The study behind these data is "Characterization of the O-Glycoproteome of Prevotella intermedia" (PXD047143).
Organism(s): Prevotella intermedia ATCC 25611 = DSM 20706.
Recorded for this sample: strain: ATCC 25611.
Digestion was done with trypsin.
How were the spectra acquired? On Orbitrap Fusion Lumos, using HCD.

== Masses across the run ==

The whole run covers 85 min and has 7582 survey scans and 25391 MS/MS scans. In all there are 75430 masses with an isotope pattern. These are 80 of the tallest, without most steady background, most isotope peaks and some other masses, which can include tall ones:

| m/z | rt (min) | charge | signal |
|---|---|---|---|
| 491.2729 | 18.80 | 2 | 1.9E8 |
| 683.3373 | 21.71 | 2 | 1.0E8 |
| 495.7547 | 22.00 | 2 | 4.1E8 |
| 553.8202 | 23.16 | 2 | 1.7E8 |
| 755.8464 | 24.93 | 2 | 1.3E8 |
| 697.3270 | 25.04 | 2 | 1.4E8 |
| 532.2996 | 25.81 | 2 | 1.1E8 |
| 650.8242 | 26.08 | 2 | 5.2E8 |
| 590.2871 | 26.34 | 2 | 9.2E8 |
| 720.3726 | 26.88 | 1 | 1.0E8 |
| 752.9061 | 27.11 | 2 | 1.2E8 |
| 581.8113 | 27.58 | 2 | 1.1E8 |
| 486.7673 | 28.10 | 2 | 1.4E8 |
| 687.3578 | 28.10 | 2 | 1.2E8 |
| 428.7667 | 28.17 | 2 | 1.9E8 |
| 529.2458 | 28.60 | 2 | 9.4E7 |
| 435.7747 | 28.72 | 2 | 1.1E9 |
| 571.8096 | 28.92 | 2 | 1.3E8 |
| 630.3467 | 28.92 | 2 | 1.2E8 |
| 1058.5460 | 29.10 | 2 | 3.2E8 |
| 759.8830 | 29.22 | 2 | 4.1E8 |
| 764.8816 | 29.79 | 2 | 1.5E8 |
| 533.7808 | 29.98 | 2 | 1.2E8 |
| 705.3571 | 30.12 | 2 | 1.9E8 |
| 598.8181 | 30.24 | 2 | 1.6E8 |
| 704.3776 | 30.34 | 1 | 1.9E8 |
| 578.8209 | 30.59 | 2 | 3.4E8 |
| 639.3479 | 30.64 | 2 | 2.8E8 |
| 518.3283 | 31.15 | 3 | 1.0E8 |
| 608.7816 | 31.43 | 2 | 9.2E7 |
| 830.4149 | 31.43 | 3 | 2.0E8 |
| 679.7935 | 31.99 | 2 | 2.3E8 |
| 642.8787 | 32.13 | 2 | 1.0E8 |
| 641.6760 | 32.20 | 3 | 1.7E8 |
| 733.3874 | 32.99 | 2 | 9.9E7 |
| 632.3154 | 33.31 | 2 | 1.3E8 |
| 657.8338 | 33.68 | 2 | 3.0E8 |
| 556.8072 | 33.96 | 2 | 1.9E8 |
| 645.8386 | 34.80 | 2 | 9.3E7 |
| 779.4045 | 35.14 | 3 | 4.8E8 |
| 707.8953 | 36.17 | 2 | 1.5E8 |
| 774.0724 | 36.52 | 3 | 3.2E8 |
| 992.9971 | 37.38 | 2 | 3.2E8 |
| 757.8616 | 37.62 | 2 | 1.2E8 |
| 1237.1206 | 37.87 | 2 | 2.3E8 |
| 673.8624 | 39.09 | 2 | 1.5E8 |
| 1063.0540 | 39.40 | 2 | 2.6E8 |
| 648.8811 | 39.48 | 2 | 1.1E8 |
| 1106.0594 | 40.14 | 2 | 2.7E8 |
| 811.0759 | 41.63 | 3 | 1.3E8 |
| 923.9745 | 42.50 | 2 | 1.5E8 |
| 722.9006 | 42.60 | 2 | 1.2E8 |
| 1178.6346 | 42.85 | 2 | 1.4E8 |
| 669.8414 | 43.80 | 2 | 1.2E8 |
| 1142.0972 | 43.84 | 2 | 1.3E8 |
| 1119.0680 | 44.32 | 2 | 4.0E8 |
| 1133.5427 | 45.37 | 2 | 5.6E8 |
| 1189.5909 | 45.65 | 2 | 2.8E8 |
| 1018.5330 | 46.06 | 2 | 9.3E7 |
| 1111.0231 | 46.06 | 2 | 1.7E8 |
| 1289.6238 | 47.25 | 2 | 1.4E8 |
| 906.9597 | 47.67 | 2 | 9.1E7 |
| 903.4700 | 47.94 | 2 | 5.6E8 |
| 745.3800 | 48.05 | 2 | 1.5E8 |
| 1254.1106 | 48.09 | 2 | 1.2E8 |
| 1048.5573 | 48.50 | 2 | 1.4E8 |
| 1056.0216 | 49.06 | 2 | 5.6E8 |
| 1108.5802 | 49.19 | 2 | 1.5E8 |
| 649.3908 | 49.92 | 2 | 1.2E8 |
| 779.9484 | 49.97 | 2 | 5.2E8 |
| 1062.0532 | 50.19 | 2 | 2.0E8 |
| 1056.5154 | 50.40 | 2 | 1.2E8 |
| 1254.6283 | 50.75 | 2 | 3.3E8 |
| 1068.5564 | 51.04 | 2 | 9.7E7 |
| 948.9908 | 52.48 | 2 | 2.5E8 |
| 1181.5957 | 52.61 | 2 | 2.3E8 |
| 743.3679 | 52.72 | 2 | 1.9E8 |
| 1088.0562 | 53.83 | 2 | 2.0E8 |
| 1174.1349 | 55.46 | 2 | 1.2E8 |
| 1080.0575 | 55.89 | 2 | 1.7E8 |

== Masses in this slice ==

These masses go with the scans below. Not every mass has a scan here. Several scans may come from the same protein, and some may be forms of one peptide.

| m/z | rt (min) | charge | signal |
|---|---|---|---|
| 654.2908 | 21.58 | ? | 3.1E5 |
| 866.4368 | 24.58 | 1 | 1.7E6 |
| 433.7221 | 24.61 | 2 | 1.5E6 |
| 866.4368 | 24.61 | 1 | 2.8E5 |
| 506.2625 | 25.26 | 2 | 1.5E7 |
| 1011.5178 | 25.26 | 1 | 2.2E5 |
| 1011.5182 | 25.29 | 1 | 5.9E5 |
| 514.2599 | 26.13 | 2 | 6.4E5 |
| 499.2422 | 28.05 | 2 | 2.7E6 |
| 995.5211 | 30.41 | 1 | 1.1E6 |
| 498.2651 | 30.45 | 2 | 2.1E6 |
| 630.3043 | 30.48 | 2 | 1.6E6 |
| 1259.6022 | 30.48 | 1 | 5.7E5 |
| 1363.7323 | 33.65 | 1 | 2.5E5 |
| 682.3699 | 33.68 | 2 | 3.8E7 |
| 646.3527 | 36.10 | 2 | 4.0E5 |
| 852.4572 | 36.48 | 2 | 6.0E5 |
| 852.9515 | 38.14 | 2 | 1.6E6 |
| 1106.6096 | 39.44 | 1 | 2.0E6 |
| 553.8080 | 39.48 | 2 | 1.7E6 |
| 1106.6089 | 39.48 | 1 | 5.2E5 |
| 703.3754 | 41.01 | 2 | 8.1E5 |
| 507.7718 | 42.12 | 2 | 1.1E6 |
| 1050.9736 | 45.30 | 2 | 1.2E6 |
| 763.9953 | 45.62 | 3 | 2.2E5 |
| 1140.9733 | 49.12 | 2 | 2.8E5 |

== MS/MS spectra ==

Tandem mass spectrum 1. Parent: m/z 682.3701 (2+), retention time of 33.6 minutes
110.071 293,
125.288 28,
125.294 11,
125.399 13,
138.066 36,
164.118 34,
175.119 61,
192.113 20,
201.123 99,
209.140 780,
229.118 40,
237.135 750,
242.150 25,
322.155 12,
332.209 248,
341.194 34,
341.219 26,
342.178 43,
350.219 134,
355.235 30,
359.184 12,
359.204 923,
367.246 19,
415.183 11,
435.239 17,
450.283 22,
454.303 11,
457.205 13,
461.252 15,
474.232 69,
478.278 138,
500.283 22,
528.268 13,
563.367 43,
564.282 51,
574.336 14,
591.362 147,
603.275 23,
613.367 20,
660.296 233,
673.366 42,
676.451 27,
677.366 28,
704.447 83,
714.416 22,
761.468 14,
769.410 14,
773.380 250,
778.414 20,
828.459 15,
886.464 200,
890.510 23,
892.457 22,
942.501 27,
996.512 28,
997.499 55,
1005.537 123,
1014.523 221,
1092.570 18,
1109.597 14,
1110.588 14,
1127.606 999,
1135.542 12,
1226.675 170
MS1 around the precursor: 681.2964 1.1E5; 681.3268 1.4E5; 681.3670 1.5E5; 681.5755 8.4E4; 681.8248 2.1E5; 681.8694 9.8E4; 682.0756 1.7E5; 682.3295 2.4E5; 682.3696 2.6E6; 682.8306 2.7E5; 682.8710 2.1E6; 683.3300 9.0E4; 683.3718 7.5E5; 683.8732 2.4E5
Fragment assignments:
175.119: y1
359.204: y3
474.232: y4
603.275: y5
660.296: y6
773.380: y7
886.464: y8
1014.523: y9
1127.606: y10
1226.675: y11
237.135: b2
350.219: b3
478.278: b4
591.362: b5
704.447: b6
761.468: b7
890.510: b8
1005.537: b9
341.194: y3-H2O
342.178: y3-NH3
457.205: y4-NH3
996.512: y9-H2O
997.499: y9-NH3
1109.597: y10-H2O
1110.588: y10-NH3
332.209: b3-H2O
461.252: b4-NH3
574.336: b5-NH3
209.140: a2
450.283: a4
563.367: a5
676.451: a6
673.366: p-H2O^2
242.150: int. LQ
341.219: int. VLQ
355.235: int. LQL
415.183: int. LGED
454.303: int. VLQL
110.071: immonium H
Best hit: HVLQLLGEDPSR (0.99)
From: a variant or close relative of GTP cyclohydrolase 1 (folE, A0A1P8JLX4)

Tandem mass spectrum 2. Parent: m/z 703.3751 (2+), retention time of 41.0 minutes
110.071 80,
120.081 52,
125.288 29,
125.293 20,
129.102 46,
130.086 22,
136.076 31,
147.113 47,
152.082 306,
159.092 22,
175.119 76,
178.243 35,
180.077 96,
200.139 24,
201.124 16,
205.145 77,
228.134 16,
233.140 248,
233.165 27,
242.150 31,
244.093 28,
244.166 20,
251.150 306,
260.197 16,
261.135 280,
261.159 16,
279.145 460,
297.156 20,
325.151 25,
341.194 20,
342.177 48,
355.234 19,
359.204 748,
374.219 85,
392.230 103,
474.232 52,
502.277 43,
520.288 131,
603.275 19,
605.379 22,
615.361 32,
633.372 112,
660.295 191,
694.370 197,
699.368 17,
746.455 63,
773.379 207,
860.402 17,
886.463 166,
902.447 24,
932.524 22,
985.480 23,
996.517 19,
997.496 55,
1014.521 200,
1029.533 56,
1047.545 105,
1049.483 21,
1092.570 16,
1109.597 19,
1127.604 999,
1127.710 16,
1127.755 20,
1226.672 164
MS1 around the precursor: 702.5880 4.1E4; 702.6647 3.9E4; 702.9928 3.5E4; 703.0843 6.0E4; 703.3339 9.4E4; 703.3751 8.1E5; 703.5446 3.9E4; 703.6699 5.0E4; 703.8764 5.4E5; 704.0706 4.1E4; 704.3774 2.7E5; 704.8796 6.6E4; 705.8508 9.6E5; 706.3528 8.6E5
Relative to scan 1, this peptide measures about 42.01 Da heavier. Shared peaks include scan 1's y4, y5, y6, y7, y8, y9, y10 and y11. Shifted by that mass: scan 1's b2 to 279.145, b3 to 392.230, b4 to 520.288, b5 to 633.372, b6 to 746.455.
Fragment assignments:
175.119: y1
359.204: y3
474.232: y4
603.275: y5
660.295: y6
773.379: y7
886.463: y8
1014.521: y9
1127.604: y10
1226.672: y11
180.077: b1
279.145: b2
392.230: b3
520.288: b4
633.372: b5
746.455: b6
932.524: b8
1047.545: b9
341.194: y3-H2O
342.177: y3-NH3
996.517: y9-H2O
997.496: y9-NH3
1109.597: y10-H2O
261.135: b2-H2O
374.219: b3-H2O
502.277: b4-H2O
615.361: b5-H2O
1029.533: b9-H2O
152.082: a1
251.150: a2
605.379: a5
694.370: p-H2O^2
242.150: int. LQ
355.234: int. LQL
110.071: immonium H
Best hit: [Acetyl]-HVLQLLGEDPSR (0.80)
From: a variant or close relative of GTP cyclohydrolase 1 (folE, A0A1P8JLX4), if the peptide is right

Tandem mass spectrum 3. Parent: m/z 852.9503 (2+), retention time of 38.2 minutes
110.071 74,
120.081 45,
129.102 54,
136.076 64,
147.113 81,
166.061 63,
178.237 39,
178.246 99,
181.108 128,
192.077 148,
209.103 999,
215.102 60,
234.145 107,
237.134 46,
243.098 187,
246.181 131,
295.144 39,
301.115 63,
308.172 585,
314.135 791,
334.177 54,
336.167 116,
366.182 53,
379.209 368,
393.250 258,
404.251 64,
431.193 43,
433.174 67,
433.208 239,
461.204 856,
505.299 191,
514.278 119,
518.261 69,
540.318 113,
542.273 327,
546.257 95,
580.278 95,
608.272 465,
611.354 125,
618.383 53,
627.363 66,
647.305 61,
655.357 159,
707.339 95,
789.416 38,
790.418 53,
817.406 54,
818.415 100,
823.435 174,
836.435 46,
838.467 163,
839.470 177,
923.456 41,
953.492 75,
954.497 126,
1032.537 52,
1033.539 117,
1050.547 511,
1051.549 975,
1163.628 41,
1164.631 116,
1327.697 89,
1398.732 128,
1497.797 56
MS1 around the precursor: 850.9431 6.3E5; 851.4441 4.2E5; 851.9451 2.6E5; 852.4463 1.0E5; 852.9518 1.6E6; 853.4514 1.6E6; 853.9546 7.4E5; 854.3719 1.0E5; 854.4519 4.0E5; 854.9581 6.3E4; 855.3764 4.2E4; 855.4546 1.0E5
Fragment assignments:
147.113: y1
234.145: y2
404.251: y4
505.299: y5
618.383: y6
838.467: y8
953.492: y9
1050.547: y10
1163.628: y11
209.103: b2
308.172: b3
379.209: b4
542.273: b5
655.357: b6
129.102: y1-H2O
1032.537: y10-H2O
181.108: a2
514.278: a5
627.363: a6
334.177: int. VAY
433.174: int. PN[Deamidated]GY
546.257: int. PN[Deamidated]GYI
647.305: int. PN[Deamidated]GYIT
110.071: immonium H
136.076: immonium Y
Best hit: AHVAYIPN[Deamidated]GYITGLSK (0.99)
From: GTP cyclohydrolase 1 (folE, A0A1P8JLX4)

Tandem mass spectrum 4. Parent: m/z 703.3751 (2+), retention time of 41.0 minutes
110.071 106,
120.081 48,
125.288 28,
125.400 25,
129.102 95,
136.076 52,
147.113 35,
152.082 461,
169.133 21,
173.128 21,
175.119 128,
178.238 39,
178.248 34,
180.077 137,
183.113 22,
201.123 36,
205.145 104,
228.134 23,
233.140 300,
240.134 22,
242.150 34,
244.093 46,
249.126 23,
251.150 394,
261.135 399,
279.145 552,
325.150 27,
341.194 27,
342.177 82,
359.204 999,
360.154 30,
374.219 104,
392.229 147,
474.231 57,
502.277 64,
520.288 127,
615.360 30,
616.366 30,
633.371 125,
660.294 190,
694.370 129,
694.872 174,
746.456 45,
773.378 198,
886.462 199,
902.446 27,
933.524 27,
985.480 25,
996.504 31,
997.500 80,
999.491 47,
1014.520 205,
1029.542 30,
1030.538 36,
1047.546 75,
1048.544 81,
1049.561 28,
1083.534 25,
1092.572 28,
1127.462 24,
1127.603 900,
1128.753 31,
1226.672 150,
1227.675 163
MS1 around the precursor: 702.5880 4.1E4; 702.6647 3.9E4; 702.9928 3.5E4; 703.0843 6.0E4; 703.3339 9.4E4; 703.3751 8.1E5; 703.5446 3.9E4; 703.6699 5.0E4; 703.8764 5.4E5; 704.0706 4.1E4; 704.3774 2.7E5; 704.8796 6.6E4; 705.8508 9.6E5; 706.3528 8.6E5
Compared with scan 1, the neutral mass is about 42.01 Da heavier. Shared peaks include that scan's y3, y4, y6, y7, y8, y9, y10 and y11. Moved by the same mass: that scan's b2 to 279.145, b3 to 392.229, b4 to 520.288, b5 to 633.371, b6 to 746.456.
Fragment assignments:
175.119: y1
359.204: y3
474.231: y4
660.294: y6
773.378: y7
886.462: y8
1014.520: y9
1127.603: y10
1226.672: y11
180.077: b1
279.145: b2
392.229: b3
520.288: b4
633.371: b5
746.456: b6
1047.546: b9
341.194: y3-H2O
342.177: y3-NH3
996.504: y9-H2O
997.500: y9-NH3
261.135: b2-H2O
374.219: b3-H2O
502.277: b4-H2O
615.360: b5-H2O
1029.542: b9-H2O
152.082: a1
251.150: a2
694.370: p-H2O^2
242.150: int. LQ
110.071: immonium H
694.872: p-H2O^2+i
1030.538: b9-H2O+i
1048.544: b9+i
1227.675: y11+i
Best hit: [Acetyl]-HVLQLLGEDPSR (0.85)
From: a variant or close relative of GTP cyclohydrolase 1 (folE, A0A1P8JLX4)

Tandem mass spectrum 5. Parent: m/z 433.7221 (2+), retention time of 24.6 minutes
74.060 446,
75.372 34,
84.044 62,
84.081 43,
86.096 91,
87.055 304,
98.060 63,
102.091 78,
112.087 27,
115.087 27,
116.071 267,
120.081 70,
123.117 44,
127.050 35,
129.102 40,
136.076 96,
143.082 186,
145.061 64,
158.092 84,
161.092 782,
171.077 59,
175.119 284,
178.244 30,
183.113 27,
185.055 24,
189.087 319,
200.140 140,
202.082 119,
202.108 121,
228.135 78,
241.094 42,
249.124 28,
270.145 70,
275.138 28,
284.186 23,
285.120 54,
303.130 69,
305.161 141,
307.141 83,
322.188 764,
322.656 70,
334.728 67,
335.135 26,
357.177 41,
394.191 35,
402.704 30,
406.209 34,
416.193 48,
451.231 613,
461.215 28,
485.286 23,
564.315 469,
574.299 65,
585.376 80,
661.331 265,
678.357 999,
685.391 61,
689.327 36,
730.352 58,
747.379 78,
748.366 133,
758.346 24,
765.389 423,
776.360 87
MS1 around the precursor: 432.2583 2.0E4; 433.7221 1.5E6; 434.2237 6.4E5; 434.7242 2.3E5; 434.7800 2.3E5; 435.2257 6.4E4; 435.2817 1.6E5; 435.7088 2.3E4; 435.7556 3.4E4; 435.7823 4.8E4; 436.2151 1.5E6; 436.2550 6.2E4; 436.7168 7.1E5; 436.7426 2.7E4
Fragment assignments:
175.119: y1
322.188: y2
451.231: y3
564.315: y4
678.357: y5
765.389: y6
189.087: b2
303.130: b3
158.092: y1-NH3
305.161: y2-NH3
661.331: y5-NH3
747.379: y6-H2O
748.366: y6-NH3
171.077: b2-H2O
285.120: b3-H2O
74.060: a1
161.092: a2
275.138: a3
200.140: int. NI-CO
202.082: int. SN
228.135: int. NI
357.177: int. NIE
84.044: immonium E-H2O
86.096: immonium L/I
87.055: immonium N
112.087: immonium R-NH3
120.081: immonium F
Best hit: TSNIEFR (0.99)
From: GTP cyclohydrolase 1 (folE, A0A1P8JLX4)

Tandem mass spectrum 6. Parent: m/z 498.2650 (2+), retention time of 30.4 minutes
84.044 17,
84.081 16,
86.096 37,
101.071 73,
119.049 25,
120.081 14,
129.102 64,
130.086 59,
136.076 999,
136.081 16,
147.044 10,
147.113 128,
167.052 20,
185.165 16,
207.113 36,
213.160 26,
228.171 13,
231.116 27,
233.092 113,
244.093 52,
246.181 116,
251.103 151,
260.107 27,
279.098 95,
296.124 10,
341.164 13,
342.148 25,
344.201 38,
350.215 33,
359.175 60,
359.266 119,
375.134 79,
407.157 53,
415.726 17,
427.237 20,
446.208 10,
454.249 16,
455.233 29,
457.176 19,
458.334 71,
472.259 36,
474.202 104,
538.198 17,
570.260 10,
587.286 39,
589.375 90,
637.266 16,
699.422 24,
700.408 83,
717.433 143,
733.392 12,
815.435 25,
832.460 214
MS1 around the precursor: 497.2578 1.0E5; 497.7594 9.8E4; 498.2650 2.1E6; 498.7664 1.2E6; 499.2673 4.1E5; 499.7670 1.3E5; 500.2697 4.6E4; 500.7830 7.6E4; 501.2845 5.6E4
Fragment assignments:
147.113: y1
246.181: y2
359.266: y3
458.334: y4
589.375: y5
717.433: y6
832.460: y7
279.098: b2
407.157: b3
538.198: b4
637.266: b5
129.102: y1-H2O
130.086: y1-NH3
228.171: y2-H2O
700.408: y6-NH3
815.435: y7-NH3
251.103: a2
185.165: int. VI-CO
213.160: int. VI
231.116: int. MV
244.093: int. DQ
260.107: int. QM
344.201: int. MVI
359.175: int. QMV
375.134: int. DQM
472.259: int. QMVI
474.202: int. DQMV
84.044: immonium Q-NH3
84.081: immonium K-NH3
86.096: immonium L/I
101.071: immonium Q
136.076: immonium Y
Best hit: YDQMVIVK (0.99)
From: GTP cyclohydrolase 1 (folE, A0A1P8JLX4)

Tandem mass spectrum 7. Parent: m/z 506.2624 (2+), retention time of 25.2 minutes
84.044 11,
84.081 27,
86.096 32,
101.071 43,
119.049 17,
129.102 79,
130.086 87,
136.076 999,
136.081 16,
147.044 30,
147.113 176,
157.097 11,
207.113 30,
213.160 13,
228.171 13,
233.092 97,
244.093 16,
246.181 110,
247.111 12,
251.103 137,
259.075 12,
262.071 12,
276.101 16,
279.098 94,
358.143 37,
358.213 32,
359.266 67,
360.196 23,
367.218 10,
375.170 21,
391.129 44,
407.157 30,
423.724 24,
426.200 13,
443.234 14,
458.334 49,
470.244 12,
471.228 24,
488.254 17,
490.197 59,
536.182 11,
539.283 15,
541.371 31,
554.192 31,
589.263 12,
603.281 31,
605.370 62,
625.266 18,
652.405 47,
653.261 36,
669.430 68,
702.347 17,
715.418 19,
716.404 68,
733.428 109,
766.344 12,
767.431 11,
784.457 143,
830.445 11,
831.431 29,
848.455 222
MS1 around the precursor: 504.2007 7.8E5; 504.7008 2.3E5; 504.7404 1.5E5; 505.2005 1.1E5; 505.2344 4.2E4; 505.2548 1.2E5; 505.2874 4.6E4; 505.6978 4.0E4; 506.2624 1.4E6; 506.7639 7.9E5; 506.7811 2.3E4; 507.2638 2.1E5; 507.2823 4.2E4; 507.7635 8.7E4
Relative to scan 6, the neutral mass is about 15.99 Da heavier. Shared peaks include scan 6's b2, b3, y1, y2, y3 and y4. Moved by the same mass: that scan's b4 to 554.192, b5 to 653.261, y5 to 605.370, y6 to 733.428, y7 to 848.455.
Fragment assignments:
147.113: y1
246.181: y2
359.266: y3
458.334: y4
605.370: y5
733.428: y6
367.218: y6^2
848.455: y7
279.098: b2
407.157: b3
554.192: b4
653.261: b5
766.344: b6
129.102: y1-H2O
130.086: y1-NH3
228.171: y2-H2O
541.371: y5-CH4SO
669.430: y6-CH4SO
716.404: y6-NH3
784.457: y7-CH4SO
830.445: y7-H2O
831.431: y7-NH3
490.197: b4-CH4SO
536.182: b4-H2O
589.263: b5-CH4SO
702.347: b6-CH4SO
251.103: a2
625.266: a5
213.160: int. VI
244.093: int. DQ
247.111: int. M[Oxidation]V
276.101: int. QM[Oxidation]
360.196: int. M[Oxidation]VI
375.170: int. QM[Oxidation]V
391.129: int. DQM[Oxidation]
488.254: int. QM[Oxidation]VI
84.044: immonium Q-NH3
84.081: immonium K-NH3
86.096: immonium L/I
101.071: immonium Q
136.076: immonium Y
Best hit: YDQM[Oxidation]VIVK (0.99)
From: GTP cyclohydrolase 1 (folE, A0A1P8JLX4)

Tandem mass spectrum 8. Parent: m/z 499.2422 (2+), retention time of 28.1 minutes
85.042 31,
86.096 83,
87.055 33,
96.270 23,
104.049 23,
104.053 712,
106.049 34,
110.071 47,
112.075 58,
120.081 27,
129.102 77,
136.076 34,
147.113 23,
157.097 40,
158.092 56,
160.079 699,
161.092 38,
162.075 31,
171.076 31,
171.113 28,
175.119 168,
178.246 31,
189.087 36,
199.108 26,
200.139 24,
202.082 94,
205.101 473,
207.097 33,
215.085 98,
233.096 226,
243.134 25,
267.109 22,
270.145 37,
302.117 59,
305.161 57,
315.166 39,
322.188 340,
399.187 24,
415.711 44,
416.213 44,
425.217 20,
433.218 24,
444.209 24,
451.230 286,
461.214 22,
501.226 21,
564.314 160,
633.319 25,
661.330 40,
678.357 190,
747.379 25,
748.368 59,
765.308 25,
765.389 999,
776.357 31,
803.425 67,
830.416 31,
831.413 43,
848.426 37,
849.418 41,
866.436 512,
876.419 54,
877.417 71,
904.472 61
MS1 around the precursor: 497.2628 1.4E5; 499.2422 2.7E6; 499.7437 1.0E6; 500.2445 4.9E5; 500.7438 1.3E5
Compared with scan 5, this peptide measures about 131.04 Da heavier. Recurring here: scan 5's y1, y2, y3, y4, y5 and y6.
Fragment assignments:
175.119: y1
322.188: y2
451.230: y3
564.314: y4
678.357: y5
765.389: y6
866.436: y7
233.096: b2
158.092: y1-NH3
305.161: y2-NH3
433.218: y3-H2O
661.330: y5-NH3
747.379: y6-H2O
748.368: y6-NH3
848.426: y7-H2O
215.085: b2-H2O
302.117: b3-H2O
205.101: a2
161.092: int. TS-CO
171.076: int. TS-H2O
189.087: int. TS
202.082: int. SN
243.134: int. IE
315.166: int. SNI
416.213: int. TSNI
444.209: int. SNIE
86.096: immonium L/I
87.055: immonium N
104.053: immonium M
120.081: immonium F
Best hit: MTSNIEFR (0.99)
From: GTP cyclohydrolase 1 (folE, A0A1P8JLX4)

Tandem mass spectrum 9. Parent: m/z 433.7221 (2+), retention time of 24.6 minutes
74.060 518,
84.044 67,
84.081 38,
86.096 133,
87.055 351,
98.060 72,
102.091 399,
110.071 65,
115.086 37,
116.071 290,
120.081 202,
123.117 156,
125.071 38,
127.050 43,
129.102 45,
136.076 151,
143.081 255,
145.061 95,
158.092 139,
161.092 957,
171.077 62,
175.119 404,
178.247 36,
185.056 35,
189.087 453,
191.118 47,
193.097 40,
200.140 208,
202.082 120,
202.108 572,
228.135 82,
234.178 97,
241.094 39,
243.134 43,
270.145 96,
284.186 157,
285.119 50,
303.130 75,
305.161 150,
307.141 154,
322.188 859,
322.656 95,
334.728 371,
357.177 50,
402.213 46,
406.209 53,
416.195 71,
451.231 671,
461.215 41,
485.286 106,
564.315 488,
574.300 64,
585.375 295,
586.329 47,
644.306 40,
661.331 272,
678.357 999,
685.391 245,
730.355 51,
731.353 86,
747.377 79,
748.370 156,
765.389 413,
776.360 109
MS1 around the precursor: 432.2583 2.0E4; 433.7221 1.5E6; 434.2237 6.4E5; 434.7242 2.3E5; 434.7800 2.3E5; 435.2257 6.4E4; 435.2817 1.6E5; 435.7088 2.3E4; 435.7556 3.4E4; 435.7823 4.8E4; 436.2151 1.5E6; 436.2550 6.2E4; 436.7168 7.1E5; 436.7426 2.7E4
Same precursor as scan 5 and at about the same time. The peaks in common include that scan's b2, b3, y1, y2, y3, y4, y5 and y6.
Fragment assignments:
175.119: y1
322.188: y2
451.231: y3
564.315: y4
678.357: y5
765.389: y6
189.087: b2
303.130: b3
158.092: y1-NH3
305.161: y2-NH3
661.331: y5-NH3
747.377: y6-H2O
748.370: y6-NH3
171.077: b2-H2O
285.119: b3-H2O
74.060: a1
161.092: a2
200.140: int. NI-CO
202.082: int. SN
228.135: int. NI
243.134: int. IE
357.177: int. NIE
84.044: immonium E-H2O
86.096: immonium L/I
87.055: immonium N
120.081: immonium F
Best hit: TSNIEFR (0.99)
From: GTP cyclohydrolase 1 (folE, A0A1P8JLX4)

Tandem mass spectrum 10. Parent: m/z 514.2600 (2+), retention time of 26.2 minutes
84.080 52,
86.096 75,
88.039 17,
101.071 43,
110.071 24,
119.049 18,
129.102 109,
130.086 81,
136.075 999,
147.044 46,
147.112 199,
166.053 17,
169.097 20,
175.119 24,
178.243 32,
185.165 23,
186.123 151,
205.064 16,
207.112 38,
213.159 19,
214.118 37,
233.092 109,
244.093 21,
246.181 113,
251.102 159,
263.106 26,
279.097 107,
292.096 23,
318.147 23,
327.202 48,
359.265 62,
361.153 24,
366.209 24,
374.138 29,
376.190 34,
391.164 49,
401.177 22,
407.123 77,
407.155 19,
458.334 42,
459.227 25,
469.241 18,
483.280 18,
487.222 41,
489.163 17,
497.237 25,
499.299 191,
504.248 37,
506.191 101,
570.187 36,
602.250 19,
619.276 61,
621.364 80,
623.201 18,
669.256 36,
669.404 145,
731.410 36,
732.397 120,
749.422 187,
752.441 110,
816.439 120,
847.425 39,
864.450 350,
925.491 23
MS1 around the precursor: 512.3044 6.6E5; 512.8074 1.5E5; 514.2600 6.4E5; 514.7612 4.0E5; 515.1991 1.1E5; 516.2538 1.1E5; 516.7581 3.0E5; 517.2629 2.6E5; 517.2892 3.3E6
Relative to scan 6, this peptide measures about 31.99 Da heavier. Shared peaks include that scan's b2, b3, y1, y2, y3 and y4. Shifted by that mass: that scan's b4 to 570.187, b5 to 669.256, y5 to 621.364, y6 to 749.422, y7 to 864.450.
Fragment assignments:
147.112: y1
246.181: y2
359.265: y3
458.334: y4
621.364: y5
749.422: y6
864.450: y7
279.097: b2
407.155: b3
570.187: b4
669.256: b5
129.102: y1-H2O
130.086: y1-NH3
732.397: y6-NH3
847.425: y7-NH3
251.102: a2
185.165: int. VI-CO
213.159: int. VI
244.093: int. DQ
263.106: int. M[Dioxidation]V
292.096: int. QM[Dioxidation]
376.190: int. M[Dioxidation]VI
391.164: int. QM[Dioxidation]V
407.123: int. DQM[Dioxidation]
504.248: int. QM[Dioxidation]VI
506.191: int. DQM[Dioxidation]V
84.080: immonium K-NH3
86.096: immonium L/I
88.039: immonium D
101.071: immonium Q
136.075: immonium Y
Best hit: YDQM[Dioxidation]VIVK (0.90)
From: GTP cyclohydrolase 1 (folE, A0A1P8JLX4)

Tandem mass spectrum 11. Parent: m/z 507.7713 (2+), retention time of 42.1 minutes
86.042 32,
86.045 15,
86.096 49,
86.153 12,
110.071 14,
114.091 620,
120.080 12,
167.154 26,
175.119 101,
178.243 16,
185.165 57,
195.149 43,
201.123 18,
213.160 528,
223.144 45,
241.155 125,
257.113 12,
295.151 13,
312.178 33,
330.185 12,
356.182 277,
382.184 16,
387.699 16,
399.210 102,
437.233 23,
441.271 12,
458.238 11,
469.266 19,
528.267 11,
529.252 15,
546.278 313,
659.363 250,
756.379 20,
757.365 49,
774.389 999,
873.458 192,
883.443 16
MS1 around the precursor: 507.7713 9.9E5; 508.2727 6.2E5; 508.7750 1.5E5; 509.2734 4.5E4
Fragment assignments:
175.119: y1
312.178: y2
399.210: y3
546.278: y4
659.363: y5
330.185: y5^2
774.389: y6
387.699: y6^2
873.458: y7
437.233: y7^2
241.155: b2
356.182: b3
469.266: b4
295.151: y2-NH3
382.184: y3-NH3
528.267: y4-H2O
529.252: y4-NH3
756.379: y6-H2O
757.365: y6-NH3
223.144: b2-H2O
114.091: a1
213.160: a2
441.271: a4
86.096: immonium L/I
110.071: immonium H
120.080: immonium F
Best hit: [Acetyl]-VVDIFSHR (0.85)
From: GTP cyclohydrolase 1 (folE, A0A1P8JLX4)

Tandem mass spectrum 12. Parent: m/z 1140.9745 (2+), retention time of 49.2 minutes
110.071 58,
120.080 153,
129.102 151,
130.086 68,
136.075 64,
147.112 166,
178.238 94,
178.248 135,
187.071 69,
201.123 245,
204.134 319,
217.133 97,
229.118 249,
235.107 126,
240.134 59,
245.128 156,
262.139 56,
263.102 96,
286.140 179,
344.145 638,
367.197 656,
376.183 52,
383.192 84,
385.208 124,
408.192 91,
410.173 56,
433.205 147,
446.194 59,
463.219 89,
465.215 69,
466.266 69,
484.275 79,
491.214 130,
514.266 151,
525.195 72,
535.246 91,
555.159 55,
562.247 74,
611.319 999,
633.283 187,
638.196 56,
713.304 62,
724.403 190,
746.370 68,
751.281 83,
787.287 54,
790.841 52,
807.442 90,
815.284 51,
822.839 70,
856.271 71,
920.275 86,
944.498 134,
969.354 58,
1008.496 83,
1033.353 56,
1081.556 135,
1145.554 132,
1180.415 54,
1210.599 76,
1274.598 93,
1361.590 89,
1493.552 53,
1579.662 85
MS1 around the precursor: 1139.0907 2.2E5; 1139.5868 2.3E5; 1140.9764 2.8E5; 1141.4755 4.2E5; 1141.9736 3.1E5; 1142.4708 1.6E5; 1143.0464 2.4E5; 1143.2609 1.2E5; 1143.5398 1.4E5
Fragment assignments:
147.112: y1
204.134: y2
367.197: y3
514.266: y4
611.319: y5
724.403: y6
1008.496: y8
1145.554: y9
1274.598: y10
713.304: y11^2
229.118: b2
344.145: b3
491.214: b4
129.102: y1-H2O
130.086: y1-NH3
807.442: y7-CH4SO
944.498: y8-CH4SO
1081.556: y9-CH4SO
1210.599: y10-CH4SO
1361.590: y11-CH4SO
1579.662: y13-CH4SO
1493.552: b12-CH4SO
201.123: a2
463.219: a4
217.133: int. PF-CO
235.107: int. FS
245.128: int. PF
263.102: int. DF
408.192: int. PFY
410.173: int. DFF
465.215: int. PFYG
535.246: int. HHM[Oxidation]L
555.159: int. C[Trioxidation]EHH
110.071: immonium H
120.080: immonium F
136.075: immonium Y
Best hit: DIDFFSMC[Trioxidation]EHHM[Oxidation]LPFYGK (0.85)
From: GTP cyclohydrolase 1 (folE, A0A1P8JLX4)

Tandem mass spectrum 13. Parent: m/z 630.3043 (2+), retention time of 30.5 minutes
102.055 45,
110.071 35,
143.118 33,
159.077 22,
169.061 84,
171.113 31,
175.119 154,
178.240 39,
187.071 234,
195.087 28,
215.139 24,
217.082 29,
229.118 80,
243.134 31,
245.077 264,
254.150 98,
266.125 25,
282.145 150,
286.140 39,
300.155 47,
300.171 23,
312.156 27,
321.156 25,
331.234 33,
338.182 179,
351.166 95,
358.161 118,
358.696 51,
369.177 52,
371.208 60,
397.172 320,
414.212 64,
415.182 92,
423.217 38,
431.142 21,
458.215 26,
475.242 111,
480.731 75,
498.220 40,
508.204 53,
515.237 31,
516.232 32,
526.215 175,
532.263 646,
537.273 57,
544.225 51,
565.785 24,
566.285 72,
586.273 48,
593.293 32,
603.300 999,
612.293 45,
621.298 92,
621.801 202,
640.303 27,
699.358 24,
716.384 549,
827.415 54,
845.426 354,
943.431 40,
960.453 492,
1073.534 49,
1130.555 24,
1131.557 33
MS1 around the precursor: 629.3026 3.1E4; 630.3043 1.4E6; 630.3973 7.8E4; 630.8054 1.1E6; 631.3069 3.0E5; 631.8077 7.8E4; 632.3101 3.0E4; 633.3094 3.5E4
Fragment assignments:
175.119: y1
338.182: y2
475.242: y3
532.263: y4
603.300: y5
716.384: y6
358.696: y6^2
845.426: y7
423.217: y7^2
960.453: y8
480.731: y8^2
1073.534: y9
537.273: y9^2
1130.555: y10
565.785: y10^2
187.071: b2
300.155: b3
415.182: b4
544.225: b5
321.156: y2-NH3
458.215: y3-NH3
515.237: y4-NH3
586.273: y5-NH3
699.358: y6-NH3
827.415: y7-H2O
414.212: y7-H2O^2
943.431: y8-NH3
169.061: b2-H2O
282.145: b3-H2O
397.172: b4-H2O
526.215: b5-H2O
102.055: a1
159.077: a2
516.232: a5
621.298: p-H2O^2
143.118: int. GL-CO
171.113: int. GL
195.087: int. GH
215.139: int. EL-CO
217.082: int. DE-CO
229.118: int. LD
243.134: int. EL
245.077: int. DE
266.125: int. AGH
286.140: int. GLD
358.161: int. LDE
110.071: immonium H
1131.557: y10+i
Best hit: EGLDELAGHYR (0.99)
From: GTP cyclohydrolase 1 (folE, A0A1P8JLX4)

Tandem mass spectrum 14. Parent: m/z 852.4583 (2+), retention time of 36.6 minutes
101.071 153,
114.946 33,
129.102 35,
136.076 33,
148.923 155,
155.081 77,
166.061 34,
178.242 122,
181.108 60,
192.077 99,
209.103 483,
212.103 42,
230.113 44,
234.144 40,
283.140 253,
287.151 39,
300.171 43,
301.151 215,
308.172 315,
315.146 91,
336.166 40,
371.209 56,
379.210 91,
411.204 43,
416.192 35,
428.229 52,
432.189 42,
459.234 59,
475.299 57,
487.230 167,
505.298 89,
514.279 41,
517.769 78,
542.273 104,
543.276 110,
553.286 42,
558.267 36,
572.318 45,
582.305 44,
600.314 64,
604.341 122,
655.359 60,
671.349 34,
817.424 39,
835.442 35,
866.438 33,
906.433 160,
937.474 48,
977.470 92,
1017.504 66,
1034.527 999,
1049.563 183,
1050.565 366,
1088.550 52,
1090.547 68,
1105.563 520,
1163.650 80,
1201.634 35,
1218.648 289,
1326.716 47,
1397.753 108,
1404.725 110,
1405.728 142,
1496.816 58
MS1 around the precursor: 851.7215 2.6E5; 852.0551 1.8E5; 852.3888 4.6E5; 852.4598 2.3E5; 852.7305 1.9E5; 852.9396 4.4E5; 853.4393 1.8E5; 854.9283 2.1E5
Against scan 3, this peptide measures about 0.98 Da lighter. Recurring here: scan 3's b2, b3, b4, b5, b6, y2 and y5. Shifted by that mass: scan 3's y10 to 1049.563.
Fragment assignments:
234.144: y2
505.298: y5
1049.563: y10
209.103: b2
308.172: b3
379.210: b4
542.273: b5
655.359: b6
600.314: b11^2
129.102: y1-H2O
181.108: a2
514.279: a5
432.189: int. PNGY
136.076: immonium Y
Best hit: AHVAYIPNGYITGLSK (0.99)
From: GTP cyclohydrolase 1 (folE, A0A1P8JLX4)
Looks chimeric with: ATQWLAPAFDEATRK/2 at m/z 852.94, with b3 301.151, y4 475.299, b4 487.230, y5 604.341, b6 671.349, y7 866.438, y8 937.474, y9 1034.527, y10 1105.563, y11 1218.648, y12 1404.725

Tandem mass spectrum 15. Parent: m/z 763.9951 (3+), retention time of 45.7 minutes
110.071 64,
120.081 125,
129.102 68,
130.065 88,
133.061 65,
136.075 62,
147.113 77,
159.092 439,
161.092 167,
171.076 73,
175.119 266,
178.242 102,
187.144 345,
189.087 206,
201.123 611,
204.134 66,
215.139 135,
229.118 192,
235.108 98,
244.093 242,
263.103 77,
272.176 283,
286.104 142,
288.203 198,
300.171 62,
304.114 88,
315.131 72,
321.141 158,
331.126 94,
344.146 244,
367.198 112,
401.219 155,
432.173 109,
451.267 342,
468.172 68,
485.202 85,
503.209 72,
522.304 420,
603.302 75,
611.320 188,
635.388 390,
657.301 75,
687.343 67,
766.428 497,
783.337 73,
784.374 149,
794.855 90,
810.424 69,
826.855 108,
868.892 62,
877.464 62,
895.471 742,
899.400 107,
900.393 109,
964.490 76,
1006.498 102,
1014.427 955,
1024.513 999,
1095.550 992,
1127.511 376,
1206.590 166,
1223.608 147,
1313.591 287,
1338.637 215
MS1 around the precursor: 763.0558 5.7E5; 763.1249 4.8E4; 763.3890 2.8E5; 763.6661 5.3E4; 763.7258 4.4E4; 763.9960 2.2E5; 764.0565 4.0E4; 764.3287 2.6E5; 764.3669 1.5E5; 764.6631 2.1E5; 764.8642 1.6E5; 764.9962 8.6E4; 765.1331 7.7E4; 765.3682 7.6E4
Relative to scan 12, the neutral mass is about 9.03 Da heavier. Recurring here: that scan's b2, b3, y1, y2, y3 and y5.
Fragment assignments:
147.113: y1
204.134: y2
367.198: y3
611.320: y5
783.337: y12^2
826.855: y13^2
900.393: y14^2
229.118: b2
344.146: b3
129.102: y1-H2O
794.855: y13-CH4SO^2
201.123: a2
110.071: immonium H
120.081: immonium F
136.075: immonium Y
Best hit: DIDFFSMC[Carbamidomethyl]EHHM[Oxidation]LPFYGK (0.60); alternatively DIDFFSM[Oxidation]C[Carbamidomethyl]EHHMLPFYGK (0.40)
Same sequence; the site is what is uncertain.
From: GTP cyclohydrolase 1 (folE, A0A1P8JLX4)
Looks chimeric with: TIWIDDNYFNAR/2 at m/z 764.37, with y1 175.119, b2 215.139, b3 401.219, y6 784.374, y7 899.400, y8 1014.427, y9 1127.511, y10 1313.591

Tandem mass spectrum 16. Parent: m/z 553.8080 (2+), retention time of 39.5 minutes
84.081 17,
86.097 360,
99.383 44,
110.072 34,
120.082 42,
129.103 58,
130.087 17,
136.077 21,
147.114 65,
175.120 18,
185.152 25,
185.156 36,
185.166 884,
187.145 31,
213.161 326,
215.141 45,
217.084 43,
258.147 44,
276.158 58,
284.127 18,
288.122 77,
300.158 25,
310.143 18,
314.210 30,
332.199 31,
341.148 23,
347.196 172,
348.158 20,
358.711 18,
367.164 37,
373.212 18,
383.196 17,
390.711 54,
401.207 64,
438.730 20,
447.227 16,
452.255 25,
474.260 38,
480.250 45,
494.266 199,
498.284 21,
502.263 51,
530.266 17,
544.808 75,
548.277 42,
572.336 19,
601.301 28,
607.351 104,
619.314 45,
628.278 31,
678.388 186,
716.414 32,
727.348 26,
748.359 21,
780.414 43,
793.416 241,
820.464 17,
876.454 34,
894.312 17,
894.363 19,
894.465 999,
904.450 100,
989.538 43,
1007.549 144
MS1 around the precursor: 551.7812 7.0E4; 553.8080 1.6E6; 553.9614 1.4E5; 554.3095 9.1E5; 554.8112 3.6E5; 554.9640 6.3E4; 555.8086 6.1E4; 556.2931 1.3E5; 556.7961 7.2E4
Fragment assignments:
147.114: y1
276.158: y2
347.196: y3
494.266: y4
607.351: y5
678.388: y6
793.416: y7
894.465: y8
1007.549: y9
213.161: b2
314.210: b3
129.103: y1-H2O
130.087: y1-NH3
258.147: y2-H2O
876.454: y8-H2O
438.730: y8-H2O^2
989.538: y9-H2O
185.166: a2
544.808: p-H2O^2
187.145: int. LT-CO
215.141: int. LT
217.084: int. TD
288.122: int. TDA
300.158: int. DAL
332.199: int. ALF
348.158: int. FAE
401.207: int. LTDA
447.227: int. DALF
84.081: immonium K-NH3
86.097: immonium L/I
120.082: immonium F
Best hit: VLTDALFAEK (0.99)
From: GTP cyclohydrolase 1 (folE, A0A1P8JLX4)

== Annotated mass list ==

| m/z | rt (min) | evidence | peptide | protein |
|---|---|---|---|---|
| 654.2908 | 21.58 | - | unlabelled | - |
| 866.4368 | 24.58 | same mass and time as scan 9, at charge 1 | TSNIEFR | folE |
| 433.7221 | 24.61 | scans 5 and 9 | TSNIEFR | folE |
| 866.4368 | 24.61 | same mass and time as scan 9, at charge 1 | TSNIEFR | folE |
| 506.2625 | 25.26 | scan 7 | YDQM[Oxidation]VIVK | folE |
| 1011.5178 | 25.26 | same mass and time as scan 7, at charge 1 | YDQM[Oxidation]VIVK | folE |
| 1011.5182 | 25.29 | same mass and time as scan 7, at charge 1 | YDQM[Oxidation]VIVK | folE |
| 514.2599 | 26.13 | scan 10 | YDQM[Dioxidation]VIVK | folE |
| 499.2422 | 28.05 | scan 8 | MTSNIEFR | folE |
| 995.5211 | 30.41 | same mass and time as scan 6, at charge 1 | YDQMVIVK | folE |
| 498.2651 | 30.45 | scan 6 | YDQMVIVK | folE |
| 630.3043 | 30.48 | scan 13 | EGLDELAGHYR | folE |
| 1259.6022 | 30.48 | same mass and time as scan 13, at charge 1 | EGLDELAGHYR | folE |
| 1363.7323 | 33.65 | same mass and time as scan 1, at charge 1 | HVLQLLGEDPSR | a variant or close relative of folE |
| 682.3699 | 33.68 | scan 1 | HVLQLLGEDPSR | a variant or close relative of folE |
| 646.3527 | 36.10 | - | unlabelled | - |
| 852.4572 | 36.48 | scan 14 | AHVAYIPNGYITGLSK | folE |
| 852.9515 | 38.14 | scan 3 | AHVAYIPN[Deamidated]GYITGLSK | folE |
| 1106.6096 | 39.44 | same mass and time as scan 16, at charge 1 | VLTDALFAEK | folE |
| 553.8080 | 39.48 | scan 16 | VLTDALFAEK | folE |
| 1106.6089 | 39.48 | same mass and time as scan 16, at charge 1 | VLTDALFAEK | folE |
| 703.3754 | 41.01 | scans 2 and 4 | [Acetyl]-HVLQLLGEDPSR | a variant or close relative of folE |
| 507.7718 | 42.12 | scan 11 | [Acetyl]-VVDIFSHR | folE |
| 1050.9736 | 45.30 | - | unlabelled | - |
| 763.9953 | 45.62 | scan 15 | DIDFFSMC[Carbamidomethyl]EHHM[Oxidation]LPFYGK (site uncertain) | folE |
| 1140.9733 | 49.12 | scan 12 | DIDFFSMC[Trioxidation]EHHM[Oxidation]LPFYGK | folE |

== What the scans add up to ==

- Scans 1, 3, 4, 5, 6, 7, 8, 9, 10, 11, 12, 13, 14, 15 and 16: 9 peptides of GTP cyclohydrolase 1 (folE, A0A1P8JLX4) or of its close relatives. Scan 2 may belong here too.